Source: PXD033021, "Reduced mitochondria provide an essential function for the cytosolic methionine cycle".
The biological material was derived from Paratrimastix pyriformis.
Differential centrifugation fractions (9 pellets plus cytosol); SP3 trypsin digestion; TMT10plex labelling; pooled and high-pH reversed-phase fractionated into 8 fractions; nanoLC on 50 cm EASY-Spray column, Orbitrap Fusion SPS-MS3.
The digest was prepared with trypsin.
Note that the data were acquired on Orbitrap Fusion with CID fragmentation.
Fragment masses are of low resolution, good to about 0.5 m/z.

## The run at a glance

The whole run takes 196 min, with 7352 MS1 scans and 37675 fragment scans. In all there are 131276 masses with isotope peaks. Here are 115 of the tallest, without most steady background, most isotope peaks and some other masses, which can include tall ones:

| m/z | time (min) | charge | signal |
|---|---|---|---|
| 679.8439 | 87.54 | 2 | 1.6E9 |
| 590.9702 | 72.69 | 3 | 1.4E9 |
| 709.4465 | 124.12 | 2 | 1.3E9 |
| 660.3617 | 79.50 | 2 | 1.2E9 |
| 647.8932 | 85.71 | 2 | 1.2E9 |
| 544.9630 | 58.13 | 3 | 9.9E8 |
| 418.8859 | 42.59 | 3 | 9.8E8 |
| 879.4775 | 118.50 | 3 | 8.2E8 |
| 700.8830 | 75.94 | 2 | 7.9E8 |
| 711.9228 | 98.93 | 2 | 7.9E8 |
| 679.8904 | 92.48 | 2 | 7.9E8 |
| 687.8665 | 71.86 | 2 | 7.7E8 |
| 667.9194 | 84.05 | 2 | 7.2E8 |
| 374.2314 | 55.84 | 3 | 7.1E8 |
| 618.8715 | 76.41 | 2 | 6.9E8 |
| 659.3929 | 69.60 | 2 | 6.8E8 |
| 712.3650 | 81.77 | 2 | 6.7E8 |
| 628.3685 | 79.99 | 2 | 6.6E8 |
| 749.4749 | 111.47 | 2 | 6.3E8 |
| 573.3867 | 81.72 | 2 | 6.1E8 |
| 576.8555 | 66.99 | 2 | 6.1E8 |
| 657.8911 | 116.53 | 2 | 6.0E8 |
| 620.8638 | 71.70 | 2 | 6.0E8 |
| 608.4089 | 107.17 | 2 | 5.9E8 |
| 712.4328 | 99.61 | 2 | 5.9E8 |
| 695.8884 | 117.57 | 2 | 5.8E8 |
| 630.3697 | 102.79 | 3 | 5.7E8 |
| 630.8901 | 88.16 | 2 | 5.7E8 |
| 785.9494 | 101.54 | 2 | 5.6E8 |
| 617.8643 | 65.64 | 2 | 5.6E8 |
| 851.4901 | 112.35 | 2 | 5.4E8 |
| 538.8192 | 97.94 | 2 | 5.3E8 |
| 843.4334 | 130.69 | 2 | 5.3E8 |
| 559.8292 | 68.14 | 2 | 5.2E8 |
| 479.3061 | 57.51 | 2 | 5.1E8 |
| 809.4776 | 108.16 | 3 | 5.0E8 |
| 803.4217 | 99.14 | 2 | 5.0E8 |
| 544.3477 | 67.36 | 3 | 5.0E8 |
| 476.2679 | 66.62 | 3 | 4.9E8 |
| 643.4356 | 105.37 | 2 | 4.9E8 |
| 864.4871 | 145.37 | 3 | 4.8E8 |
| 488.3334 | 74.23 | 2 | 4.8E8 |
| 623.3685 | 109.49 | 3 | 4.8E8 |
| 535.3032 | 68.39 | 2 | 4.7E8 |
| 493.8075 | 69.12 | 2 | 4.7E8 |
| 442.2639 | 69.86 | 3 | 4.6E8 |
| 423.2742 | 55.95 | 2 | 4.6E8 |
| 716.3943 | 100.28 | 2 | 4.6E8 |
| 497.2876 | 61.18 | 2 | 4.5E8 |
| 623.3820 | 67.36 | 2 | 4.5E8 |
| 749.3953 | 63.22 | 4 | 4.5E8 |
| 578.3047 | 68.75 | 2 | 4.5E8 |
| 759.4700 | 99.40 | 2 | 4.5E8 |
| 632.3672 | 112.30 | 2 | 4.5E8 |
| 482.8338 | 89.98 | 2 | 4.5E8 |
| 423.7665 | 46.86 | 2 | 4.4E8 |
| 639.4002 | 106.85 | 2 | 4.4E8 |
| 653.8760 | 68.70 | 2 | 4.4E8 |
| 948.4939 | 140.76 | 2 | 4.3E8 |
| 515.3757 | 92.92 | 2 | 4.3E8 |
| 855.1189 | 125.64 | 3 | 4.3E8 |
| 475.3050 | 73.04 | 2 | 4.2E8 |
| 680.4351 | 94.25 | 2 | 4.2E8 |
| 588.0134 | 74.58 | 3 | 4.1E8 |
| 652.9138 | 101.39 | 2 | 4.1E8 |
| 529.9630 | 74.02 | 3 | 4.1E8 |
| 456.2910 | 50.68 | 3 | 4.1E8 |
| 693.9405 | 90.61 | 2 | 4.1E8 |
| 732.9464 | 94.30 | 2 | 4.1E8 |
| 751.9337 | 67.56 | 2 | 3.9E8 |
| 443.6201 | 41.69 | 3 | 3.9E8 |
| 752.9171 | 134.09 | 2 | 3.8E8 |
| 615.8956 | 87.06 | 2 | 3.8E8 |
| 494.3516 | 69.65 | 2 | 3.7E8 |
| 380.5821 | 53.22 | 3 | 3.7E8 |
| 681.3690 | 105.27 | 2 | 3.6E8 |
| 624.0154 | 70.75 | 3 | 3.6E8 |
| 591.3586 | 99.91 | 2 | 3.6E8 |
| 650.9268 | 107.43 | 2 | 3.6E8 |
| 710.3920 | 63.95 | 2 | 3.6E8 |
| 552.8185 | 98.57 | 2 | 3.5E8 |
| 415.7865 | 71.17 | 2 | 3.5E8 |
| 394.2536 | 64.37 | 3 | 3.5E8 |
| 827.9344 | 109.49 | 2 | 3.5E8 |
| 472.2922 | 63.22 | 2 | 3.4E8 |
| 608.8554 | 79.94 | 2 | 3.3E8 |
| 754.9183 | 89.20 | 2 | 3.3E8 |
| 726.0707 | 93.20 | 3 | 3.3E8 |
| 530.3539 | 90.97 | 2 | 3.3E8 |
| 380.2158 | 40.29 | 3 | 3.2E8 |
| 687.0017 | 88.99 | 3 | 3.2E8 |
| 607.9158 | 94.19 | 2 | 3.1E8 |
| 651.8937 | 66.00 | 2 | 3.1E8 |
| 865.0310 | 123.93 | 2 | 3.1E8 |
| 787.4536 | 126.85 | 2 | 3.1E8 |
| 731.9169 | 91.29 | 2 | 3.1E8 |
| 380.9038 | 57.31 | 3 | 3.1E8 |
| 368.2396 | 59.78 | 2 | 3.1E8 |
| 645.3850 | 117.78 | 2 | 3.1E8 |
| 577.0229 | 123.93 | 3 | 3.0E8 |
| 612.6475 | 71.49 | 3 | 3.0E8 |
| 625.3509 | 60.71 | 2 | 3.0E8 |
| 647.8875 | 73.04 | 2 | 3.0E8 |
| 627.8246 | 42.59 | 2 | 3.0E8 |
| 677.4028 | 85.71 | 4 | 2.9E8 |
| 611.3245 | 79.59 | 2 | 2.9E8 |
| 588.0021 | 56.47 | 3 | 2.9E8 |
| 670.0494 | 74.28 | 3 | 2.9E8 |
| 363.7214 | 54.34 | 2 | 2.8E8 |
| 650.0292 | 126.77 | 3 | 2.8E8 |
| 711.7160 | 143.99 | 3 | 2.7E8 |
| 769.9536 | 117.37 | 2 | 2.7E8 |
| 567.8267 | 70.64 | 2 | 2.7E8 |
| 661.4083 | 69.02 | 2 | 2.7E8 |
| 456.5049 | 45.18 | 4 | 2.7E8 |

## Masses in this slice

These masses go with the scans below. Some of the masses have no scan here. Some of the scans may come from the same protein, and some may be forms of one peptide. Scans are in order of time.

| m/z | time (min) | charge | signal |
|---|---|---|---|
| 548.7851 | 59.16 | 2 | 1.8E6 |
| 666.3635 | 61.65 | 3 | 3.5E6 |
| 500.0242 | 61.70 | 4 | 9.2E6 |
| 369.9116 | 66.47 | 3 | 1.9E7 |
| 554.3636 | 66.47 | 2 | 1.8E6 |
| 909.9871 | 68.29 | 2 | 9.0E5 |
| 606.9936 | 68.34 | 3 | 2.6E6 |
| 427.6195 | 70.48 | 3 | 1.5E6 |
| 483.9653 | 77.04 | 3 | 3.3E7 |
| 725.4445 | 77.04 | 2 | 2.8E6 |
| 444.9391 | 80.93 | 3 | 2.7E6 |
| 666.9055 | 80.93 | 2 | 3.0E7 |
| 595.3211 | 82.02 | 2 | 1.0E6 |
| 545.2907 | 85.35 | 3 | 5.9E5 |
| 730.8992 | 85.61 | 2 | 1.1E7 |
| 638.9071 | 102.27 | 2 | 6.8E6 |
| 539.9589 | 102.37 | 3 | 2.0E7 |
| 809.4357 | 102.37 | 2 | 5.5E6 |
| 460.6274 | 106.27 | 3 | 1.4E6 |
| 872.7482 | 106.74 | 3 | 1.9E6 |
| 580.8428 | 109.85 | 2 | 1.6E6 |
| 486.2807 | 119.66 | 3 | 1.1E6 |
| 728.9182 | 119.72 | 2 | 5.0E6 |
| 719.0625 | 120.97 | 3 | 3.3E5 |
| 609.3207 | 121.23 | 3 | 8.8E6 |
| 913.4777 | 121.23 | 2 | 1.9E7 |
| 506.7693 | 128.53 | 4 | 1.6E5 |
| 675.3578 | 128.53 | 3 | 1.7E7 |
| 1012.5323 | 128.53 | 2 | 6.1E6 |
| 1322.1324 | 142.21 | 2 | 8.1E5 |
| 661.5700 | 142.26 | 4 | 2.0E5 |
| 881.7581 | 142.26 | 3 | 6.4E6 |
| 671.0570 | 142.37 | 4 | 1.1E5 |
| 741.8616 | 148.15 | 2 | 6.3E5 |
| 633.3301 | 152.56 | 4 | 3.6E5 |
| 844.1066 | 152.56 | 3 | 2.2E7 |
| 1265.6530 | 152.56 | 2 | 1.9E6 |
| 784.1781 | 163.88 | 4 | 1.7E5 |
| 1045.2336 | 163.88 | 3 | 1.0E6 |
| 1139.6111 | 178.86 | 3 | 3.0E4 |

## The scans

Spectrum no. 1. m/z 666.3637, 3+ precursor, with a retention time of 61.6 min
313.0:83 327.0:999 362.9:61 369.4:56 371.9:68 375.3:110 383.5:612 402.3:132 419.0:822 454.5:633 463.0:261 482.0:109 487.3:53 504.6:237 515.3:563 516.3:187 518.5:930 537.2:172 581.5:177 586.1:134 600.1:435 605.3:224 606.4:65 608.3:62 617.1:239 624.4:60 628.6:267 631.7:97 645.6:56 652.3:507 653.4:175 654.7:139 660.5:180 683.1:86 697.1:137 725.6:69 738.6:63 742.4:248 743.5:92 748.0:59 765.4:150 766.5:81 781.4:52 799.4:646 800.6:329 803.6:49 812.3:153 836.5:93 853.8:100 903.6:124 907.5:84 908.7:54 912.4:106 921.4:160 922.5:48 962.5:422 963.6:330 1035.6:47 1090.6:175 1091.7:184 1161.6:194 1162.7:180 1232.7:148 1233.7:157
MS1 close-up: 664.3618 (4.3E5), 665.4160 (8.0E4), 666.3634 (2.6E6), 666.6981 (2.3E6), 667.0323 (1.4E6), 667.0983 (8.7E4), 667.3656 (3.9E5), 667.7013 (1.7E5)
Match: (+229.16)-TALHIAAQYGHTETVR [0.99]
Peak identities:
mz,ion
327.0,b4++
518.5,b8++
419.0,b6++
799.4,y7
454.5,b7++
383.5,b5++
515.3,b3
600.1,b9++
962.5,y8
963.6,y8 iso1
800.6,y7 iso1
628.6,b10++
742.4,y6
617.1,y11++
605.3,y5
1161.6,y10
516.3,b3 iso1
1162.7,y10 iso1
660.5,precursor-H2O+++
581.5,y10++
1090.6,y9
812.3,b13++
765.4,b5
1232.7,y11
697.1,b11++
402.3,b2
375.3,y3
482.0,y8++
912.4,b15++
836.5,b6
743.5,y6 iso1
907.5,b7
766.5,b5 iso1
371.9,y6++
606.4,y5 iso1
738.6,b12-H2O++
624.4,a4
908.7,b7 iso1
781.4,y7-H2O
1035.6,b8

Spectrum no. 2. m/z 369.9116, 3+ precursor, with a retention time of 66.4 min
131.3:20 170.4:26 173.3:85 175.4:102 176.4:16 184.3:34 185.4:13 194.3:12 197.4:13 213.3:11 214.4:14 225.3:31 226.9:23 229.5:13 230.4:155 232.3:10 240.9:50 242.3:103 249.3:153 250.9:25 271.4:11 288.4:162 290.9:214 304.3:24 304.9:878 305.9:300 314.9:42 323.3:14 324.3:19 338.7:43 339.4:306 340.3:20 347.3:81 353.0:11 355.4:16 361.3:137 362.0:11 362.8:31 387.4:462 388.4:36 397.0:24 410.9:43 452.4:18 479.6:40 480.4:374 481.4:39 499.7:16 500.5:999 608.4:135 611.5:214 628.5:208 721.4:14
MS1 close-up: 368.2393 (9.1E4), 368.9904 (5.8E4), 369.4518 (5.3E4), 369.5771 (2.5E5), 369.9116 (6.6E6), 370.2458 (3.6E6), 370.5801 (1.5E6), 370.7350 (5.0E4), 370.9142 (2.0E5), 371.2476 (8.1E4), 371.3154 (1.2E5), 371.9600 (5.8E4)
Match: (+229.16)-HIQIVLR [0.99]
Peak identities:
mz,ion
500.5,y4
304.9,b3++
387.4,y3
480.4,b2
339.4,a1
611.5,y5-NH3
628.5,y5
288.4,y2
361.3,b4++
608.4,b3
175.4,y1
240.9,b2++
410.9,b5++
314.9,y5++
481.4,b2 iso1
388.4,y3 iso1
184.3,b1++
250.9,y4++

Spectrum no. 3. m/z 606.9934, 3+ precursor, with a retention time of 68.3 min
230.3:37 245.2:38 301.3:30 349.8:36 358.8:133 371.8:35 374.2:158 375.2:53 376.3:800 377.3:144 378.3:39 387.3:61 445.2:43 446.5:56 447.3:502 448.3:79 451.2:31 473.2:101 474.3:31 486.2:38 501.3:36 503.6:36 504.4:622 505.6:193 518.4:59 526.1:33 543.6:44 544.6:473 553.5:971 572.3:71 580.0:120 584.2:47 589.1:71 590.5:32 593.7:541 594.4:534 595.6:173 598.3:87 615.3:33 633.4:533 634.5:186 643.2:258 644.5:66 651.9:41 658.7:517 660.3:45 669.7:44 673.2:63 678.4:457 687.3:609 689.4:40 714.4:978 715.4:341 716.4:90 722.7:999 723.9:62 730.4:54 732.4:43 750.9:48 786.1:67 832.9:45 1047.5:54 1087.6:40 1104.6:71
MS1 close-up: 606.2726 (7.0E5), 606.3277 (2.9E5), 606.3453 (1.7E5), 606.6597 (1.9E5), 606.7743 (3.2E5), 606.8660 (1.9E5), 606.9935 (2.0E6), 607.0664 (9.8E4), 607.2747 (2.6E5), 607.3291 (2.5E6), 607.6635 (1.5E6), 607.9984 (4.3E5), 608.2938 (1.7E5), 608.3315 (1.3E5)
Match: (+229.16)-EAAAAAPM(+15.99)EVEGAK(+229.16) [0.99]
Peak identities:
mz,ion
722.7,b13++
714.4,b6
553.5,y8++
376.3,y1
504.4,y3
687.3,b12++
593.7,b10++
633.4,y4
658.7,b11++
447.3,y2
544.6,b9++
715.4,b6 iso1
505.6,y3 iso1
634.5,y4 iso1
377.3,y1 iso1
580.0,y9-H2O++
473.2,a3
448.3,y2 iso1
572.3,b4
732.4,y5
1087.6,b9
501.3,b3

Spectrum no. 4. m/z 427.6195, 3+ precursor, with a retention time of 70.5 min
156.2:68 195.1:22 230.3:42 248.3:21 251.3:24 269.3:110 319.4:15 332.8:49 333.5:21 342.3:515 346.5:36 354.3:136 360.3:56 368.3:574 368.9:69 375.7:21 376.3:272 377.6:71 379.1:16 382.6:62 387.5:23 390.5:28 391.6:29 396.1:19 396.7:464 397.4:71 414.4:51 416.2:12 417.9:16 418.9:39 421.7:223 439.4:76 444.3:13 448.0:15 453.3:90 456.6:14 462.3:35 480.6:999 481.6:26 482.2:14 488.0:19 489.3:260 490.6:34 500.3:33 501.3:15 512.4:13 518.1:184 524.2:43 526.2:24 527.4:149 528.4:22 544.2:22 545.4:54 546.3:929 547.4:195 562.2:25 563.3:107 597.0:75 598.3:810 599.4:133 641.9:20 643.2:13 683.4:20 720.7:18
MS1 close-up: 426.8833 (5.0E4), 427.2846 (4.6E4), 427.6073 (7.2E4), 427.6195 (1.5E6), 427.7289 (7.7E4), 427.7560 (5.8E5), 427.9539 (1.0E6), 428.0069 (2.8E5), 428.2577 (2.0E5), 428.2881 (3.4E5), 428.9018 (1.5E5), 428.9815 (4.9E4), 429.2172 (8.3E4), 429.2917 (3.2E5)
Match: (+229.16)-ALIAHGLK(+229.16) [0.99]
Peak identities:
mz,ion
546.3,y3
598.3,b4
368.3,b5++
342.3,y4++
396.7,b6++
376.3,y1
489.3,y2
421.7,precursor-H2O+++
547.4,y3 iso1
527.4,b3
599.4,b4 iso1
453.3,b7++
683.4,y4

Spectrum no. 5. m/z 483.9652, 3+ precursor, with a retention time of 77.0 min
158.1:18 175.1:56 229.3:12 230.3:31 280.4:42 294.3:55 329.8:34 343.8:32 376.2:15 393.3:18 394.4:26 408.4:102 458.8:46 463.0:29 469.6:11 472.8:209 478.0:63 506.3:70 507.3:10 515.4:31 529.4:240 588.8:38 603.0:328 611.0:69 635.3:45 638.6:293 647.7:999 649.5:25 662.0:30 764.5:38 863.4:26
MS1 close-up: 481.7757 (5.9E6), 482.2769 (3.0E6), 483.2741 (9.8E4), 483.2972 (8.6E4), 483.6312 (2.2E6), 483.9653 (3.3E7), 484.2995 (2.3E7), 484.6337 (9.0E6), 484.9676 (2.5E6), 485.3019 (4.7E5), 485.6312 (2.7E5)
Match: (+229.16)-K(+229.16)VEEIFAR [0.99]
Peak identities:
mz,ion
603.0,b6++
638.6,b7++
529.4,b5++
472.8,b4++
408.4,b3++
506.3,y4
478.0,precursor-H2O+++
175.1,y1
294.3,b1++
635.3,y5
764.5,y6
343.8,b2++
863.4,y7
507.3,y4 iso1

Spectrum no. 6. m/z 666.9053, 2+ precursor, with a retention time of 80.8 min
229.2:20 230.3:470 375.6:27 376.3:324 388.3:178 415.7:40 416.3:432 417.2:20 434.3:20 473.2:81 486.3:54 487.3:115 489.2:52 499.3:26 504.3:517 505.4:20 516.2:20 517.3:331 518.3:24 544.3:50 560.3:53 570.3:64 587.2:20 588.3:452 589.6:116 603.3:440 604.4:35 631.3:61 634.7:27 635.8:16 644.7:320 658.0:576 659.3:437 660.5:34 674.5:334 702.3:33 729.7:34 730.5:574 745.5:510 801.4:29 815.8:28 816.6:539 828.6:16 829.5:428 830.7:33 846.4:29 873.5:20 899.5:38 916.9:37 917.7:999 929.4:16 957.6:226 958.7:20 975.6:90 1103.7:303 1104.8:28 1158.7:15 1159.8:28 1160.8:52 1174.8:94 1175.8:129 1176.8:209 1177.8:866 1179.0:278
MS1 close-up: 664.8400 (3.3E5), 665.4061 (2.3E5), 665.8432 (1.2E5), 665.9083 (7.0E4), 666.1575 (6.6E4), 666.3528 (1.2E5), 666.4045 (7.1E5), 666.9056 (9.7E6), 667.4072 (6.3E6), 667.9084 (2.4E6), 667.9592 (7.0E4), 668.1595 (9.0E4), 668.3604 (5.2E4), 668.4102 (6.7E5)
Match: (+229.16)-WTAAAVQK(+229.16) [0.99]
Peak identities:
mz,ion
917.7,y7
658.0,precursor-H2O++
730.5,b5
816.6,y6
504.3,y2
745.5,y5
588.3,b3
603.3,y3
659.3,b4
416.3,b1
829.5,b6
674.5,y4
517.3,b2
376.3,y1
957.6,b7
388.3,a1
487.3,y2-NH3
570.3,b3-H2O
631.3,a4
486.3,y2-H2O
560.3,a3
489.2,a2
899.5,y7-H2O
604.4,y3 iso1
660.5,b4 iso1
801.4,a6
499.3,b2-H2O
518.3,b2 iso1
505.4,y2 iso1
958.7,b7 iso1
417.2,b1 iso1

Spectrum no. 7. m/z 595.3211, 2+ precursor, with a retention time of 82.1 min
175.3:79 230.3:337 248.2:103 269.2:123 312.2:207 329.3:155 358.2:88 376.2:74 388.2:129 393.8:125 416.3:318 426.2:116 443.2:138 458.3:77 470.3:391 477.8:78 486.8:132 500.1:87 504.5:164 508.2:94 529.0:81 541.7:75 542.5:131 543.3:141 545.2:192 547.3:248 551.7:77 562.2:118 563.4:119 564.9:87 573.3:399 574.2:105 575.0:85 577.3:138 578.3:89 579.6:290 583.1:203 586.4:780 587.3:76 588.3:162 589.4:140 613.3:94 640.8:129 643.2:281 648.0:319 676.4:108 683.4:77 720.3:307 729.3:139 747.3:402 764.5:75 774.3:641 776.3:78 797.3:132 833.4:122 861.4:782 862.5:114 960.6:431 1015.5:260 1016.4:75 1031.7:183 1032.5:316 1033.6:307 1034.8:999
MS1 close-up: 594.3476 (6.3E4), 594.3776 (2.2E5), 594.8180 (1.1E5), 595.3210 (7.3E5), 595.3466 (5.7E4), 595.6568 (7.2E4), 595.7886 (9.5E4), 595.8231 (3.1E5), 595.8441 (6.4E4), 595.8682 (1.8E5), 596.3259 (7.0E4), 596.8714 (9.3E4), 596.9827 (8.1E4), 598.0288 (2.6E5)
Match: (+229.16)-WMTVNPGR [0.99]
Peak identities:
mz,ion
861.4,b5
586.4,precursor-H2O++
774.3,y7
747.3,b4
648.0,b3
416.3,b1
643.2,y6
1015.5,b7
547.3,b2
312.2,y3-NH3
329.3,y3
729.3,b4-H2O
443.2,y4
388.2,a1
426.2,y4-NH3
862.5,b5 iso1
175.3,y1
1016.4,b7 iso1

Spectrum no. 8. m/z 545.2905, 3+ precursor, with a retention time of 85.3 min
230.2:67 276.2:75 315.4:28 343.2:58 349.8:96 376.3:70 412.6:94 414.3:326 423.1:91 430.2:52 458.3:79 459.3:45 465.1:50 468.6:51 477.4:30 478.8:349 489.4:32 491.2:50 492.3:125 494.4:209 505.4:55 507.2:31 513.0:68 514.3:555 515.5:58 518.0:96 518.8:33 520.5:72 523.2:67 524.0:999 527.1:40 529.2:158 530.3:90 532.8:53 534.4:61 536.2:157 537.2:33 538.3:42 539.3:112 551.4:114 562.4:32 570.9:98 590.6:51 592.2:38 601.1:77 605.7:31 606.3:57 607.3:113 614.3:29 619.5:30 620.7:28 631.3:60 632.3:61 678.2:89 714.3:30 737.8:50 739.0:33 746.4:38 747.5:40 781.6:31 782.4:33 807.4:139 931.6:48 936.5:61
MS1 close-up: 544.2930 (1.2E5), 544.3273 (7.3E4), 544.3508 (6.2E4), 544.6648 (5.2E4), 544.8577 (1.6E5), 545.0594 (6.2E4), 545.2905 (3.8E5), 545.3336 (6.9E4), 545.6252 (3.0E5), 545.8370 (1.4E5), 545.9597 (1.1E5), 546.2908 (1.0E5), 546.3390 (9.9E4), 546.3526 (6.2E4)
Match: (+229.16)-IAHFEEALATM(+15.99)R [0.99]
Peak identities:
mz,ion
514.3,b7++
478.8,b6++
414.3,b2
494.4,y4
807.4,y7
551.4,b3
607.3,y5
539.3,precursor-H2O+++
570.9,b8++
349.8,b4++
423.1,y3
678.2,y6
936.5,y8
343.2,b1
606.3,b9++
315.4,a1

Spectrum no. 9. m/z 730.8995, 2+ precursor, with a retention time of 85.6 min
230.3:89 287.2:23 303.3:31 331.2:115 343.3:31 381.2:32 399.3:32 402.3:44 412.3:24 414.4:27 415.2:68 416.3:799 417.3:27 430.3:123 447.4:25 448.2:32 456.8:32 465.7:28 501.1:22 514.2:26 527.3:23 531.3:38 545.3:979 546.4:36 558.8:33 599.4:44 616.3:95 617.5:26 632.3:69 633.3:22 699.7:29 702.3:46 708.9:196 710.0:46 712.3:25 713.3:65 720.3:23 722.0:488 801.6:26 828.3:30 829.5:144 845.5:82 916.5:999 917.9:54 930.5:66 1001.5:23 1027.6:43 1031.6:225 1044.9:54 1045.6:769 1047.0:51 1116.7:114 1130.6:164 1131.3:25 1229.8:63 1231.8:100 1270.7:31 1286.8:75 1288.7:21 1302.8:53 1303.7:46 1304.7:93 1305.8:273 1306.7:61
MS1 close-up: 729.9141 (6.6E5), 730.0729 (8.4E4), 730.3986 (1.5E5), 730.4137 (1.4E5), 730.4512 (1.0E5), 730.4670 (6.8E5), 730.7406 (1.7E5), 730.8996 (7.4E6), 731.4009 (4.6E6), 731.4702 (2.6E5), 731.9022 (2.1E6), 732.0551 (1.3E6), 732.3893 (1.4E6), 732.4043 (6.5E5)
Match: (+229.16)-TVDANVTDALGR [0.99]
Peak identities:
mz,ion
916.5,y9
545.3,b3
416.3,y4
1045.6,b8
722.0,precursor-H2O++
1031.6,y10
1130.6,y11
829.5,b6
430.3,b2
331.2,b1
1116.7,b9
616.3,b4
845.5,y8
1286.8,b11
632.3,y6
930.5,b7
1229.8,b10
402.3,a2
1027.6,b8-H2O
531.3,y5
546.4,b3 iso1
399.3,y4-NH3
303.3,a1
417.3,y4 iso1
514.2,y5-NH3
617.5,b4 iso1
412.3,b2-H2O
527.3,b3-H2O
633.3,y6 iso1

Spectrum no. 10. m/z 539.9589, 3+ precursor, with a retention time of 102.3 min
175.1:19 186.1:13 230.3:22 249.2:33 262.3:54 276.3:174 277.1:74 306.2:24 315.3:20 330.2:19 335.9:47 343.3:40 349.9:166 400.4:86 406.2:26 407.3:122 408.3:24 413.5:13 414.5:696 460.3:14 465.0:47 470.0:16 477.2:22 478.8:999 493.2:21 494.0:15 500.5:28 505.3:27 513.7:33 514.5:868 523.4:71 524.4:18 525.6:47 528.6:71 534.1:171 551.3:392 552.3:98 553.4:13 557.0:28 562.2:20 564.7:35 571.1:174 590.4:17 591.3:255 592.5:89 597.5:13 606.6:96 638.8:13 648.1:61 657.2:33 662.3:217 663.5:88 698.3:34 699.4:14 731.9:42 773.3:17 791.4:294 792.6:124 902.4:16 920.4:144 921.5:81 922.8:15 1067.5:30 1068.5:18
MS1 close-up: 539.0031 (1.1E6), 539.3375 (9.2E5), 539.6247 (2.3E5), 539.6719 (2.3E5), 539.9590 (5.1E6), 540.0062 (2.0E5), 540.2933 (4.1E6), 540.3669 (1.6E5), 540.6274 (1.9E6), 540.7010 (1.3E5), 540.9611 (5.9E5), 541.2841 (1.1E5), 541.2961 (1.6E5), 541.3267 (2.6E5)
Relative to scan 8, the neutral mass is about 15.99 Da lighter. The peaks in common include scan 8's b1, b3, b4++, b6++, b7++, b8++ and b9++. Moved by the same mass: scan 8's y3 to 407.3, y5 to 591.3, y6 to 662.3, y7 to 791.4, y8 to 920.4.
Match: (+229.16)-IAHFEEALATMR [0.99]
Peak identities:
mz,ion
478.8,b6++
514.5,b7++
414.5,b5++
551.3,b3
791.4,y7
591.3,y5
662.3,y6
571.1,b8++
276.3,b3++
349.9,b4++
920.4,y8
792.6,y7 iso1
407.3,y3
552.3,b3 iso1
606.6,b9++
592.5,y5 iso1
663.5,y6 iso1
921.5,y8 iso1
523.4,a3
343.3,b1
698.3,b4
1067.5,y9
505.3,b7-H2O++
306.2,y2
408.3,y3 iso1
1068.5,y9 iso1
699.4,b4 iso1

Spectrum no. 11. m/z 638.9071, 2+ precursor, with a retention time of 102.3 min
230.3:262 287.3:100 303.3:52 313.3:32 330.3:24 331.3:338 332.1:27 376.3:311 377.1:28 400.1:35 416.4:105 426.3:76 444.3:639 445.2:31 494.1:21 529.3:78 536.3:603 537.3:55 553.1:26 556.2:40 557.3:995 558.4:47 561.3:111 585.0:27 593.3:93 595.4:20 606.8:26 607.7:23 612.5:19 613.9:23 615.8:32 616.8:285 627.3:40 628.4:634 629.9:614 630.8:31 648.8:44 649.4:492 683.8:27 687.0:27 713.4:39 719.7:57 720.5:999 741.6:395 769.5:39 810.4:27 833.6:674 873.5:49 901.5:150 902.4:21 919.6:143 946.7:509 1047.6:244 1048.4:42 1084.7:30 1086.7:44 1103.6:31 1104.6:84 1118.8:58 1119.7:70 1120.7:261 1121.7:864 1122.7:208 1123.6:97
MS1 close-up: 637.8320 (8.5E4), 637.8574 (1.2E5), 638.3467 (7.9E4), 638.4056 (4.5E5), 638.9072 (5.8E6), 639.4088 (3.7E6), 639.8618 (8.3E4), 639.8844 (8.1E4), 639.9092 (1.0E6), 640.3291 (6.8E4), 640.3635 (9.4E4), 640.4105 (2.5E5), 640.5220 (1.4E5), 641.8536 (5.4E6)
Match: (+229.16)-TLLALC(+57.02)K(+229.16) [0.99]
Peak identities:
mz,ion
720.5,y4
557.3,b3
833.6,y5
444.3,b2
628.4,b4
629.9,precursor-H2O++
536.3,y2
946.7,y6
649.4,y3
741.6,b5
331.3,b1
376.3,y1
901.5,b6
416.4,a2
426.3,b2-H2O
537.3,y2 iso1
303.3,a1
558.4,b3 iso1
445.2,b2 iso1
377.1,y1 iso1
902.4,b6 iso1

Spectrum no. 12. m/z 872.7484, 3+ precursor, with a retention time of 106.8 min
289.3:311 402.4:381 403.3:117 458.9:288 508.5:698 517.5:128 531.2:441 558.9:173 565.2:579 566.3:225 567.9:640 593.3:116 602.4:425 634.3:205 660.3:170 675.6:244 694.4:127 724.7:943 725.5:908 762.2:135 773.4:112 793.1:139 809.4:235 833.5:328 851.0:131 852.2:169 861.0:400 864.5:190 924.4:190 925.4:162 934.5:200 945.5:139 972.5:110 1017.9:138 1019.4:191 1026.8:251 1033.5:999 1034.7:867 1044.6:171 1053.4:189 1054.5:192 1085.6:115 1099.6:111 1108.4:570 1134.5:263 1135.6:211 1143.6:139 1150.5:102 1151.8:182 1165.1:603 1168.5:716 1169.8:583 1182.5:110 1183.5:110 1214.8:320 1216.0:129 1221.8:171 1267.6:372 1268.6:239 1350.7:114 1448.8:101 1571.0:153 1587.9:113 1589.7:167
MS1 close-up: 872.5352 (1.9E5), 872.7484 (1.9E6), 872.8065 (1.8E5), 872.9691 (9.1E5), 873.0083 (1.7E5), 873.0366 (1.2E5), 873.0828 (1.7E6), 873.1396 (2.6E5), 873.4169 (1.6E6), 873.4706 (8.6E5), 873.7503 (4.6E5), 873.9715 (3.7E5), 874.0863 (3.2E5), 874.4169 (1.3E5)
Match: (+229.16)-AFADQATVTSQVDEDDEYLNR [0.99]
Peak identities:
mz,ion
1033.5,b8
724.7,b12++
1168.5,y9
567.9,b9++
565.2,y4
1108.4,b18++
602.4,b10-H2O++
402.4,y3
1267.6,y10
833.5,b6
289.3,y2
1134.5,b9
1026.8,b17++
675.6,b11++
1268.6,y10 iso1
809.4,y6
566.3,y4 iso1
1135.6,b9 iso1
634.3,b4 or y10++
934.5,b7
924.4,y7
1053.4,y8
1221.8,b20++ or b10
517.5,b8++
694.4,y5
403.3,y3 iso1
773.4,b13-H2O++
1448.8,b12

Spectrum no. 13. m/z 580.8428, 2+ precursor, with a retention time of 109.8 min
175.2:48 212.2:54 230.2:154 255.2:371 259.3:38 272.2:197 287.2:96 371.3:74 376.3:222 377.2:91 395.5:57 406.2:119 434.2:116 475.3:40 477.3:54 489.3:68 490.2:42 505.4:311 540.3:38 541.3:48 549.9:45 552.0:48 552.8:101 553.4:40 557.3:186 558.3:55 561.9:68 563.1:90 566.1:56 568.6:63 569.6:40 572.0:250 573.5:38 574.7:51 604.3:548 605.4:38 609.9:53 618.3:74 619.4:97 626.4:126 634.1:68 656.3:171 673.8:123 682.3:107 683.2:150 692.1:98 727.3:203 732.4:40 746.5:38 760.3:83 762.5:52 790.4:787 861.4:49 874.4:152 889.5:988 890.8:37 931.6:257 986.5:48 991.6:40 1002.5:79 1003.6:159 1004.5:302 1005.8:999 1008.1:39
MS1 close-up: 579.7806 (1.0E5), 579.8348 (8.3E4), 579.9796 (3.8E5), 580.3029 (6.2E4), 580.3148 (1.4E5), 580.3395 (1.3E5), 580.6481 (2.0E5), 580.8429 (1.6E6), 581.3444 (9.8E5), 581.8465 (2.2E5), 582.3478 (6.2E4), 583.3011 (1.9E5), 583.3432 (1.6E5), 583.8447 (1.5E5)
Match: (+229.16)-GFAVWVPR [0.99]
Peak identities:
mz,ion
889.5,b6
790.4,b5
604.3,b4
505.4,b3
572.0,precursor-H2O++
727.3,y6
272.2,y2
557.3,y4
656.3,y5
874.4,y7
406.2,a2
434.2,b2
287.2,b1
371.3,y3
558.3,y4 iso1
477.3,a3
762.5,a5
175.2,y1
986.5,b7
259.3,a1
605.4,b4 iso1
540.3,y4-NH3

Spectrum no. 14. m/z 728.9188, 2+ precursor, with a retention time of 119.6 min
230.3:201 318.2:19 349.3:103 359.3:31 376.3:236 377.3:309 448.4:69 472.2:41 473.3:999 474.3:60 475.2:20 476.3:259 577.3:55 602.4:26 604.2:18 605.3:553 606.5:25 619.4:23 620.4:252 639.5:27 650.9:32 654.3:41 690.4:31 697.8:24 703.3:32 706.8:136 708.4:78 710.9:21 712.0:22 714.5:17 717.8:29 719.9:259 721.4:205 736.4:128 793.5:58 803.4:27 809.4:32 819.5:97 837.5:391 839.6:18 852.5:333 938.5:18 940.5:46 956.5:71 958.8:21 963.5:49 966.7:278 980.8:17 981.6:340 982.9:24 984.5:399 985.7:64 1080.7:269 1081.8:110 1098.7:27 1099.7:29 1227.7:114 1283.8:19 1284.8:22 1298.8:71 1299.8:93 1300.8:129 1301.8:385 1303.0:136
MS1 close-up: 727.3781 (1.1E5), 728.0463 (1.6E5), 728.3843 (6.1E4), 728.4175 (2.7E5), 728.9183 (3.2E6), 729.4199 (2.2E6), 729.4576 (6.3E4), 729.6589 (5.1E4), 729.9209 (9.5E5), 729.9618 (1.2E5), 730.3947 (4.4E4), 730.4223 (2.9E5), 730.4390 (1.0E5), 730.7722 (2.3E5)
Match: (+229.16)-FVEMTFPK(+229.16) [0.99]
Peak identities:
mz,ion
473.3,y2
605.3,b3
984.5,b6
837.5,b5
981.6,y6
852.5,y5
377.3,b1
966.7,b6-H2O
1080.7,y7
476.3,b2
719.9,precursor-H2O++
620.4,y3
376.3,y1
721.4,y4
736.4,b4
1081.8,y7 iso1
349.3,a1
819.5,b5-H2O
708.4,a4
956.5,a6
448.4,a2
985.7,b6 iso1
474.3,y2 iso1
577.3,a3
963.5,y6-H2O
359.3,y1-NH3
602.4,y3-H2O
606.5,b3 iso1

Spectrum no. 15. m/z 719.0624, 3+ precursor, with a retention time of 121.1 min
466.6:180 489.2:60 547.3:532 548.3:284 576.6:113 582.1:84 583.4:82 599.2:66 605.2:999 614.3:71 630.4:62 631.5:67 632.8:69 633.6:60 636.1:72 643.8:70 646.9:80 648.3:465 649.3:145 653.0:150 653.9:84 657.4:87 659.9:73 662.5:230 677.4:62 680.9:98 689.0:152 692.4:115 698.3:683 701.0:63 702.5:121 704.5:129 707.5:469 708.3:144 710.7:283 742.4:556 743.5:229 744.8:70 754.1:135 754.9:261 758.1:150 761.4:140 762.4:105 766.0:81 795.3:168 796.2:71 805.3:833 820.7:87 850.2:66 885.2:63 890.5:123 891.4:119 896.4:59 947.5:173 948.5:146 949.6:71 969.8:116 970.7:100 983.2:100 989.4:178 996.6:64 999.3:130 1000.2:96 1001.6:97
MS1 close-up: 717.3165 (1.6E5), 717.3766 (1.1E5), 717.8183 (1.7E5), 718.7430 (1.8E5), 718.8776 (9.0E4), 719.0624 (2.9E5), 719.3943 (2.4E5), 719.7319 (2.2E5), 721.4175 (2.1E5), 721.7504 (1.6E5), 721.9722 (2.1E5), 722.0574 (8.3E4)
Match: (+229.16)-ELAAQPGVNVN(+0.98)ALTPQFR [0.70]; alternatively (+229.16)-ELAAQPGVN(+0.98)VNALTPQFR [0.15]
These differ only in where the modification sits.
Peak identities (first sequence):
mz,ion
605.2,b10++
805.3,b14++
698.3,b12++
742.4,b5
547.3,y4
707.5,y13++
648.3,y5
662.5,b11++
743.5,b5 iso1
947.5,y8
689.0,b12-H2O++
649.3,y5 iso1
761.4,y6
614.3,b4
896.4,b7

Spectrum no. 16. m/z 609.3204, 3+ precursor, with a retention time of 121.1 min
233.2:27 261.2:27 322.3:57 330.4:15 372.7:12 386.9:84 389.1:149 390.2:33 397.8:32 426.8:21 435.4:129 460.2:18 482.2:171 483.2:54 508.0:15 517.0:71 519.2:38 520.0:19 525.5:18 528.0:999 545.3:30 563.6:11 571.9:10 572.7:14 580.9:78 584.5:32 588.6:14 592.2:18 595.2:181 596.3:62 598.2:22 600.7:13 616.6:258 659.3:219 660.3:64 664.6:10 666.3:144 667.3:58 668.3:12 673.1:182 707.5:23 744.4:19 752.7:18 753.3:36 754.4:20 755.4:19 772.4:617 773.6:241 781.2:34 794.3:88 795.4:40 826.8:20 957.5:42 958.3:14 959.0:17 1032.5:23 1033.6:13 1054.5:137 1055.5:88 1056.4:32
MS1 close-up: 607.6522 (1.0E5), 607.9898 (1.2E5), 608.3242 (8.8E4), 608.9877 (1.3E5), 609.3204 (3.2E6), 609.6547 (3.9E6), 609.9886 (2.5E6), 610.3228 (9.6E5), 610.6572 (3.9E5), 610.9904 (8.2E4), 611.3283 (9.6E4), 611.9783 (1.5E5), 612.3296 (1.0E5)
Match: (+229.16)-VTDNLPYQALC(+57.02)FR [0.99]
Peak identities:
mz,ion
528.0,y8++
772.4,b5
616.6,b9++
773.6,b5 iso1
659.3,b4
673.1,b10++
595.2,y4
482.2,y3
666.3,y5
1054.5,y8
435.4,b6++
794.3,y6
1055.5,y8 iso1
386.9,b5++
580.9,b8++
517.0,b7++
660.3,b4 iso1
596.3,y4 iso1
667.3,y5 iso1
322.3,y2
483.2,y3 iso1
957.5,y7
795.4,y6 iso1
584.5,y9++
397.8,y6++
545.3,b3
1032.5,b7
958.3,y7 iso1
1033.6,b7 iso1

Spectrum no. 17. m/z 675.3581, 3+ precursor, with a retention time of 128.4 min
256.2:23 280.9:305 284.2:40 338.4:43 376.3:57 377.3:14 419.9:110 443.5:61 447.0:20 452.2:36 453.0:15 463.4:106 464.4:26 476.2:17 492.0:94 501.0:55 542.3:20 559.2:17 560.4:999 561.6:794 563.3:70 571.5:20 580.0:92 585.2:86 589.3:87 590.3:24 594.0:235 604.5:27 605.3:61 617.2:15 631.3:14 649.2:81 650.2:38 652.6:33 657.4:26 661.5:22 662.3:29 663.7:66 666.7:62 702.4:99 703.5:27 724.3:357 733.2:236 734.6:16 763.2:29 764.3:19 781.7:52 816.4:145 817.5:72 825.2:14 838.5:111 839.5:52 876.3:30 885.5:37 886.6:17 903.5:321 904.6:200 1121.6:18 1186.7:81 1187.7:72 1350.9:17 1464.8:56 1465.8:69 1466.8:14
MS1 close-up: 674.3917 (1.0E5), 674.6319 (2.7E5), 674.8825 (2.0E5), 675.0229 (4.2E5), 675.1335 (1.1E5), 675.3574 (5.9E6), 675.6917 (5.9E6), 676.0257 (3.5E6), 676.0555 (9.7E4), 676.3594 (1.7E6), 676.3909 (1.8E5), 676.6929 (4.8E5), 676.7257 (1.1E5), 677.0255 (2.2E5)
Match: (+229.16)-DMILNSPWYDPSK(+229.16) [0.99]
Peak identities:
mz,ion
560.4,y3
561.6,y7++
724.3,b10-H2O++
903.5,b6
280.9,y3++
733.2,b10++
594.0,b8++
904.6,b6 iso1
816.4,b5
838.5,y5
419.9,y5++
463.4,y2
702.4,b4
492.0,b7-H2O++
589.3,b3
585.2,b8-H2O++ or b8-NH3++
1186.7,b8
1187.7,b8 iso1
817.5,b5 iso1
443.5,b6-H2O++
605.3,y8++
376.3,y1
1464.8,b10
501.0,b7++
839.5,y5 iso1
781.7,b11++
338.4,y4++
885.5,b6-H2O
452.2,b6++
662.3,y9++
703.5,b4 iso1
464.4,y2 iso1
657.4,y4-H2O
590.3,b3 iso1
1121.6,y7
476.2,b2
886.6,b6-H2O iso1
377.3,y1 iso1

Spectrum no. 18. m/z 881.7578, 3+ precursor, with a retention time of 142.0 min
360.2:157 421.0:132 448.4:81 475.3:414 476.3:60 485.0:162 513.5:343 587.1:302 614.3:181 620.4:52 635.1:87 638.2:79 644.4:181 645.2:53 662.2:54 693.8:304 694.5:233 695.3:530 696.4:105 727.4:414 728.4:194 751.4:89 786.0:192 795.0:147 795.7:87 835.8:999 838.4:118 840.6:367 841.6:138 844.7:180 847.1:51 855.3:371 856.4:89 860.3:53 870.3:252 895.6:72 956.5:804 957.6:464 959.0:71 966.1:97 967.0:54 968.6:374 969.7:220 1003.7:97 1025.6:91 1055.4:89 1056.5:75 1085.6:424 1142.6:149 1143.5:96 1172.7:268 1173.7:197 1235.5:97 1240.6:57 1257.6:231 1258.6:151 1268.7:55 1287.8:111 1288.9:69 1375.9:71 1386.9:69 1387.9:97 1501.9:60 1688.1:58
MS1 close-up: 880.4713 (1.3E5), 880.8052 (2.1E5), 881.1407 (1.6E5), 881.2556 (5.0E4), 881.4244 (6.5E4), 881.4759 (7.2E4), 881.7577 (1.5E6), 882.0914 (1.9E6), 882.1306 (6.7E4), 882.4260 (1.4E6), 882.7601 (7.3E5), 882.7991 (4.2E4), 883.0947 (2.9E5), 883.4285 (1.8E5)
Match: (+229.16)-SPAEILQGFDVDSVTC(+57.02)GYDGQR [0.99]
Peak identities:
mz,ion
835.8,b14-H2O++
956.5,y8
695.3,y6
957.6,y8 iso1
475.3,y4
727.4,b5
968.6,b7
855.3,y7
840.6,b6
513.5,b8++
693.8,b11++
587.1,b9++
1172.7,b9
1257.6,y11
969.7,b7 iso1
1173.7,b9 iso1
728.4,b5 iso1
786.0,b13-H2O++
644.4,b10++
614.3,b4
844.7,b14++
485.0,b7++ or b3
360.2,y3
1258.6,y11 iso1
1142.6,y10 or b19++
795.0,b13++
841.6,b6 iso1
421.0,b6++
838.4,y15++ or y7-NH3
1287.8,b10
696.4,y6 iso1
1235.5,b21++
966.1,b16-H2O++
1003.7,b17++
1025.6,b8
1055.4,y9
751.4,b12++
856.4,y7 iso1
638.2,y5
1056.5,y9 iso1
959.0,y17++
1386.9,b11
1288.9,b10 iso1
1501.9,b12
476.3,y4 iso1
1688.1,b14
1240.6,y11-NH3

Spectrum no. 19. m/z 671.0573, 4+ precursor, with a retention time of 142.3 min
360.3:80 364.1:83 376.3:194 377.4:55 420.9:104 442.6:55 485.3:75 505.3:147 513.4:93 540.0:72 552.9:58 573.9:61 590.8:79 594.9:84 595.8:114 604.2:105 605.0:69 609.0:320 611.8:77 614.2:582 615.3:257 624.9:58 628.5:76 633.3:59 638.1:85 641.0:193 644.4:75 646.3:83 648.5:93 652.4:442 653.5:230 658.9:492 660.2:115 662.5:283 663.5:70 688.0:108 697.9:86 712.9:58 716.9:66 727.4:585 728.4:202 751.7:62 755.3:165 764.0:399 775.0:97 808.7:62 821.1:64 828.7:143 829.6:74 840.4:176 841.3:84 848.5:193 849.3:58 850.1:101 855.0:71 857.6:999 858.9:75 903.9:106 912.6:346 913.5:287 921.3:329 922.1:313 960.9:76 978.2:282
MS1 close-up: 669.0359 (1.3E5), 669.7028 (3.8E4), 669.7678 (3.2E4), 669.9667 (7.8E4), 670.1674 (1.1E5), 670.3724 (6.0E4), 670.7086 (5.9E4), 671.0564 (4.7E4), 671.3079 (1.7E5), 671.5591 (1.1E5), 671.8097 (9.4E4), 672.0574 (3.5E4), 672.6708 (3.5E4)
Match: none found

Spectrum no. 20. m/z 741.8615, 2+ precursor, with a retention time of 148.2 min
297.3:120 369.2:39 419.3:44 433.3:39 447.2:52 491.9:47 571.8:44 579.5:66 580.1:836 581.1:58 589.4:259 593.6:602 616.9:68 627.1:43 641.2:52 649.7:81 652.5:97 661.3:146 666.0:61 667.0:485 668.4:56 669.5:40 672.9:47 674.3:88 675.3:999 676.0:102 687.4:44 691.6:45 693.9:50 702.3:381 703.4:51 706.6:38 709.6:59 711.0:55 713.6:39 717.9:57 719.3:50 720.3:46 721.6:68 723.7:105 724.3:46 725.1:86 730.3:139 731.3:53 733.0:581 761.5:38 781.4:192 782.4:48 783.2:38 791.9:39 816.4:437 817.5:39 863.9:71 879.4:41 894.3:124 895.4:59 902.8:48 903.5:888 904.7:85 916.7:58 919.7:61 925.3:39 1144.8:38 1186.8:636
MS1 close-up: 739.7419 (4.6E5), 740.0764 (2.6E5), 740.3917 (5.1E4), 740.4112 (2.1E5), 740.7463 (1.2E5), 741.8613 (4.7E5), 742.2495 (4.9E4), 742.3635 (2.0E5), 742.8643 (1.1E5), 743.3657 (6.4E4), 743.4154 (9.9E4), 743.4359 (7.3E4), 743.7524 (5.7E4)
Against scan 17, this peptide measures about 541.34 Da lighter. The peaks in common include scan 17's b3, b4, b5, b6 and b8. Shifted by that mass: scan 17's y5 to 297.3 (y2 here), y7 to 580.1 (y4 here).
Match: (+229.16)-DMILNSPWYD [0.99]
Peak identities:
mz,ion
903.5,b6
580.1,y4
1186.8,b8
733.0,precursor-H2O++
667.0,y5
816.4,b5
702.3,b4
589.4,b3
781.4,y6
894.3,y7
297.3,y2
674.3,a4
895.4,y7 iso1
581.1,y4 iso1
703.4,b4 iso1
782.4,y6 iso1
817.5,b5 iso1

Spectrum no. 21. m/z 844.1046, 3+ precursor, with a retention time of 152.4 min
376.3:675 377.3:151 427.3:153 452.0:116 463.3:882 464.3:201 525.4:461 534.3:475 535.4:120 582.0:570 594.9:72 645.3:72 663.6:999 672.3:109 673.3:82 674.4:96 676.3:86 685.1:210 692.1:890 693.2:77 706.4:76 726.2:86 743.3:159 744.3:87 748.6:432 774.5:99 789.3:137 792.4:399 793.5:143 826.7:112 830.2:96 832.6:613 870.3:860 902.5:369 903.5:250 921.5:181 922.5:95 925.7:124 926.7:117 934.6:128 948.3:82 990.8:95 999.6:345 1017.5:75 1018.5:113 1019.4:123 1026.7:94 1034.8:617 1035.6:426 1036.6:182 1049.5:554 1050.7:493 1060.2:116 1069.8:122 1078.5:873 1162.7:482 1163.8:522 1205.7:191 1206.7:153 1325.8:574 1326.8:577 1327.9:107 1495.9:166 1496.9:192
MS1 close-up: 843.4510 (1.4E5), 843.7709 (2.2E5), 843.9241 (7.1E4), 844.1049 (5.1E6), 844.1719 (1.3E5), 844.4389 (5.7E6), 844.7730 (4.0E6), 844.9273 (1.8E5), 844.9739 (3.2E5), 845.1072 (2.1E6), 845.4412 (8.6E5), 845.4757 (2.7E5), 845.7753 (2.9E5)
Match: (+229.16)-ESDIDLFLYGLNEEEASK(+229.16) [0.99]
Peak identities:
mz,ion
663.6,b9++
692.1,b10++
463.3,y2
870.3,b13++
376.3,y1
1034.8,b16++
1326.8,b9 iso1
1325.8,b9
1049.5,b7
1162.7,b8
534.3,y3
748.6,b11++
792.4,y5
902.5,b6
903.5,b6 iso1
685.1,y10++
464.3,y2 iso1
1496.9,b11 iso1
1205.7,y9
921.5,y6
1495.9,b11
1206.7,y9 iso1
377.3,y1 iso1
793.5,y5 iso1
789.3,b5
934.6,b14++
535.4,y3 iso1
1018.5,y7-NH3
774.5,y5-H2O
674.4,b4
922.5,y6 iso1
1017.5,y7-H2O
645.3,y4-H2O

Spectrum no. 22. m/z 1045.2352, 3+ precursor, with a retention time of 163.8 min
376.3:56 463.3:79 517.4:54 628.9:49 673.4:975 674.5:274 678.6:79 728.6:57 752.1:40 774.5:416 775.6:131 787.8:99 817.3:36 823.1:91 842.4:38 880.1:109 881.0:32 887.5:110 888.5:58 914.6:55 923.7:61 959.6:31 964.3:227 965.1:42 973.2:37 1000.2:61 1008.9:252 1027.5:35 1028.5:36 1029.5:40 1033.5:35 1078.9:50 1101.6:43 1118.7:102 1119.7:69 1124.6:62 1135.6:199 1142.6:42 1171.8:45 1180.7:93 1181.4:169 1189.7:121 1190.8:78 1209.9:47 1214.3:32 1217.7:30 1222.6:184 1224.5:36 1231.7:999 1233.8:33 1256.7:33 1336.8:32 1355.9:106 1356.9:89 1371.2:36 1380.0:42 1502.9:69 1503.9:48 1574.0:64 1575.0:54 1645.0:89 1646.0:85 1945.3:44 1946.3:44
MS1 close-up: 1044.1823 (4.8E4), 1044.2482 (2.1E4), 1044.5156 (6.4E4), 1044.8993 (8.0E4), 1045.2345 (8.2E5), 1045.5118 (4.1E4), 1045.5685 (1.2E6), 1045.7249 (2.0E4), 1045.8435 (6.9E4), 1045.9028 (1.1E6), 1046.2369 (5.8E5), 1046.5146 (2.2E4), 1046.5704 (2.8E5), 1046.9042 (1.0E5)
Match: (+229.16)-QLSGLNWNNVFAAGGSVAAC(+57.02)LTPLSK(+229.16) [0.99]
Peak identities:
mz,ion
673.4,y4
774.5,y5
674.5,y4 iso1
1008.9,b18++
964.3,b17-H2O++
1222.6,b22-H2O++ or b22-NH3++
775.6,y5 iso1
1189.7,y9
887.5,y6
880.1,b15++
1355.9,b10
1118.7,y8
1180.7,b21++
823.1,b13++
1645.0,b13
1356.9,b10 iso1
1646.0,b13 iso1
463.3,y2
1190.8,y9 iso1
1502.9,b11
1119.7,y8 iso1
1574.0,b12
923.7,b16++
888.5,y6 iso1
728.6,b5
376.3,y1
914.6,b16-H2O++
1575.0,b12 iso1
1503.9,b11 iso1
1101.6,y8-NH3
1142.6,b8
973.2,b17++
1028.5,b7
1256.7,b9

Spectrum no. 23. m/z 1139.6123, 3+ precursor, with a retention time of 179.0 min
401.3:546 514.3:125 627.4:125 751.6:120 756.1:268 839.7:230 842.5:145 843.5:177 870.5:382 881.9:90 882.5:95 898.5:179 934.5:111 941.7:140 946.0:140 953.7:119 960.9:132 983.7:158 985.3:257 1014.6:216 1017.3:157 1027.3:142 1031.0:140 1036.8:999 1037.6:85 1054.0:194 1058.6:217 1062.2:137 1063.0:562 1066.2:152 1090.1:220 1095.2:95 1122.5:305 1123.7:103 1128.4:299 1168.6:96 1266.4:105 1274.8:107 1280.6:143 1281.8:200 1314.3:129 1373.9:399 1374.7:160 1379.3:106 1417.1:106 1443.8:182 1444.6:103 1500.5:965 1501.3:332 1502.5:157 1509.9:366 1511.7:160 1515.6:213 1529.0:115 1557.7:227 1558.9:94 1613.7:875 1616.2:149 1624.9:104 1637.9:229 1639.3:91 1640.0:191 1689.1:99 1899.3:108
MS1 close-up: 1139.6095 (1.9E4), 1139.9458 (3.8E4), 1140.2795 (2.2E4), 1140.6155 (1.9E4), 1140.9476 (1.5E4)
Match: no peptide assigned

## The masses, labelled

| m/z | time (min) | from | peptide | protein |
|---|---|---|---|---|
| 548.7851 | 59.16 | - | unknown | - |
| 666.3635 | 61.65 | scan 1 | (+229.16)-TALHIAAQYGHTETVR | Ankyrin repeat protein (A0ABQ8U654) |
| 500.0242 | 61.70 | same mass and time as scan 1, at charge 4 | (+229.16)-TALHIAAQYGHTETVR | Ankyrin repeat protein (A0ABQ8U654) |
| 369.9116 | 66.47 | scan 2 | (+229.16)-HIQIVLR | Ankyrin repeat protein (A0ABQ8U654) |
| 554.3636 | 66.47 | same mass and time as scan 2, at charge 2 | (+229.16)-HIQIVLR | Ankyrin repeat protein (A0ABQ8U654) |
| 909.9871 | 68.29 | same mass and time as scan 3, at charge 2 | (+229.16)-EAAAAAPM(+15.99)EVEGAK(+229.16) | Ankyrin repeat protein (A0ABQ8U654) |
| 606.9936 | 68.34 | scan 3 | (+229.16)-EAAAAAPM(+15.99)EVEGAK(+229.16) | Ankyrin repeat protein (A0ABQ8U654) |
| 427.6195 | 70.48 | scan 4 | (+229.16)-ALIAHGLK(+229.16) | Ankyrin repeat protein (A0ABQ8U654) |
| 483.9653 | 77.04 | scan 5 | (+229.16)-K(+229.16)VEEIFAR | Ankyrin repeat protein (A0ABQ8U654) |
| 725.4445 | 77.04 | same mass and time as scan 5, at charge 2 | (+229.16)-K(+229.16)VEEIFAR | Ankyrin repeat protein (A0ABQ8U654) |
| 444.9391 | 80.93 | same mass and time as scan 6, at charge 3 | (+229.16)-WTAAAVQK(+229.16) | Ankyrin repeat protein (A0ABQ8U654) |
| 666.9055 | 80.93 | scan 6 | (+229.16)-WTAAAVQK(+229.16) | Ankyrin repeat protein (A0ABQ8U654) |
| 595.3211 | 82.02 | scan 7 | (+229.16)-WMTVNPGR | Ankyrin repeat protein (A0ABQ8U654) |
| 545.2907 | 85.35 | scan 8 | (+229.16)-IAHFEEALATM(+15.99)R | Ankyrin repeat protein (A0ABQ8U654) |
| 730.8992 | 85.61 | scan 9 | (+229.16)-TVDANVTDALGR | Ankyrin repeat protein (A0ABQ8U654) |
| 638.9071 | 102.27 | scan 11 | (+229.16)-TLLALC(+57.02)K(+229.16) | Ankyrin repeat protein (A0ABQ8U654) |
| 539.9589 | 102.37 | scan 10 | (+229.16)-IAHFEEALATMR | Ankyrin repeat protein (A0ABQ8U654) |
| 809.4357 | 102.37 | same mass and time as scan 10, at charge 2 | (+229.16)-IAHFEEALATMR | Ankyrin repeat protein (A0ABQ8U654) |
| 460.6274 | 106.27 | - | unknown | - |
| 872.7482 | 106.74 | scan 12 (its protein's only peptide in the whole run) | (+229.16)-AFADQATVTSQVDEDDEYLNR | SET and MYND domain-containing protein (A0ABQ8UGG0) (rests on one peptide) |
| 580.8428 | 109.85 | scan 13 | (+229.16)-GFAVWVPR | Ankyrin repeat protein (A0ABQ8U654) |
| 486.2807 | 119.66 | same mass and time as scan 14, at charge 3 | (+229.16)-FVEMTFPK(+229.16) | Ankyrin repeat protein (A0ABQ8U654) |
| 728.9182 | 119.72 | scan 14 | (+229.16)-FVEMTFPK(+229.16) | Ankyrin repeat protein (A0ABQ8U654) |
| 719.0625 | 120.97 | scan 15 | (+229.16)-ELAAQPGVNVN(+0.98)ALTPQFR (site uncertain) | Ankyrin repeat protein (A0ABQ8U654) |
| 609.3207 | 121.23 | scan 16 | (+229.16)-VTDNLPYQALC(+57.02)FR | Ankyrin repeat protein (A0ABQ8U654) |
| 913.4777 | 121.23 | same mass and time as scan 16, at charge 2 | (+229.16)-VTDNLPYQALC(+57.02)FR | Ankyrin repeat protein (A0ABQ8U654) |
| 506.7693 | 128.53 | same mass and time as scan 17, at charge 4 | (+229.16)-DMILNSPWYDPSK(+229.16) | Ankyrin repeat protein (A0ABQ8U654) |
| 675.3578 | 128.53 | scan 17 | (+229.16)-DMILNSPWYDPSK(+229.16) | Ankyrin repeat protein (A0ABQ8U654) |
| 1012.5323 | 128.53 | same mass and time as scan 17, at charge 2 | (+229.16)-DMILNSPWYDPSK(+229.16) | Ankyrin repeat protein (A0ABQ8U654) |
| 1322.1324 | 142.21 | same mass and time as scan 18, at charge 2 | (+229.16)-SPAEILQGFDVDSVTC(+57.02)GYDGQR | Ankyrin repeat protein (A0ABQ8U654) |
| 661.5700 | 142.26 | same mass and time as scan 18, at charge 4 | (+229.16)-SPAEILQGFDVDSVTC(+57.02)GYDGQR | Ankyrin repeat protein (A0ABQ8U654) |
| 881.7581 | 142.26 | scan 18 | (+229.16)-SPAEILQGFDVDSVTC(+57.02)GYDGQR | Ankyrin repeat protein (A0ABQ8U654) |
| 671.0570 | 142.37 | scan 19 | unknown | - |
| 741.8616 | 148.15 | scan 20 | (+229.16)-DMILNSPWYD | Ankyrin repeat protein (A0ABQ8U654) |
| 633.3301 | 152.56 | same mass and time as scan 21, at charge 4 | (+229.16)-ESDIDLFLYGLNEEEASK(+229.16) | Ankyrin repeat protein (A0ABQ8U654) |
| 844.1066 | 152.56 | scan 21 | (+229.16)-ESDIDLFLYGLNEEEASK(+229.16) | Ankyrin repeat protein (A0ABQ8U654) |
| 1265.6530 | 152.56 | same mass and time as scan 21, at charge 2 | (+229.16)-ESDIDLFLYGLNEEEASK(+229.16) | Ankyrin repeat protein (A0ABQ8U654) |
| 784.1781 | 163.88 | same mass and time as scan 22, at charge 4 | (+229.16)-QLSGLNWNNVFAAGGSVAAC(+57.02)LTPLSK(+229.16) | Ankyrin repeat protein (A0ABQ8U654) |
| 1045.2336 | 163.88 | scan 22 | (+229.16)-QLSGLNWNNVFAAGGSVAAC(+57.02)LTPLSK(+229.16) | Ankyrin repeat protein (A0ABQ8U654) |
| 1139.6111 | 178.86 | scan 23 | unknown | - |

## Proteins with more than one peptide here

- Scans 1, 2, 3, 4, 5, 6, 7, 8, 9, 10, 11, 13, 14, 15, 16, 17, 18, 20, 21 and 22: 19 peptides of Ankyrin repeat protein (PAPYR_10338, A0ABQ8U654). These scans cover residues 110-135, 152-190, 205-211, 215-236, 274-281, 378-385, 391-403, 448-455, 502-513, 547-570, 574-587, 840-846, 981-998, 1029-1040 and 1159-1166 of its 2194 residues.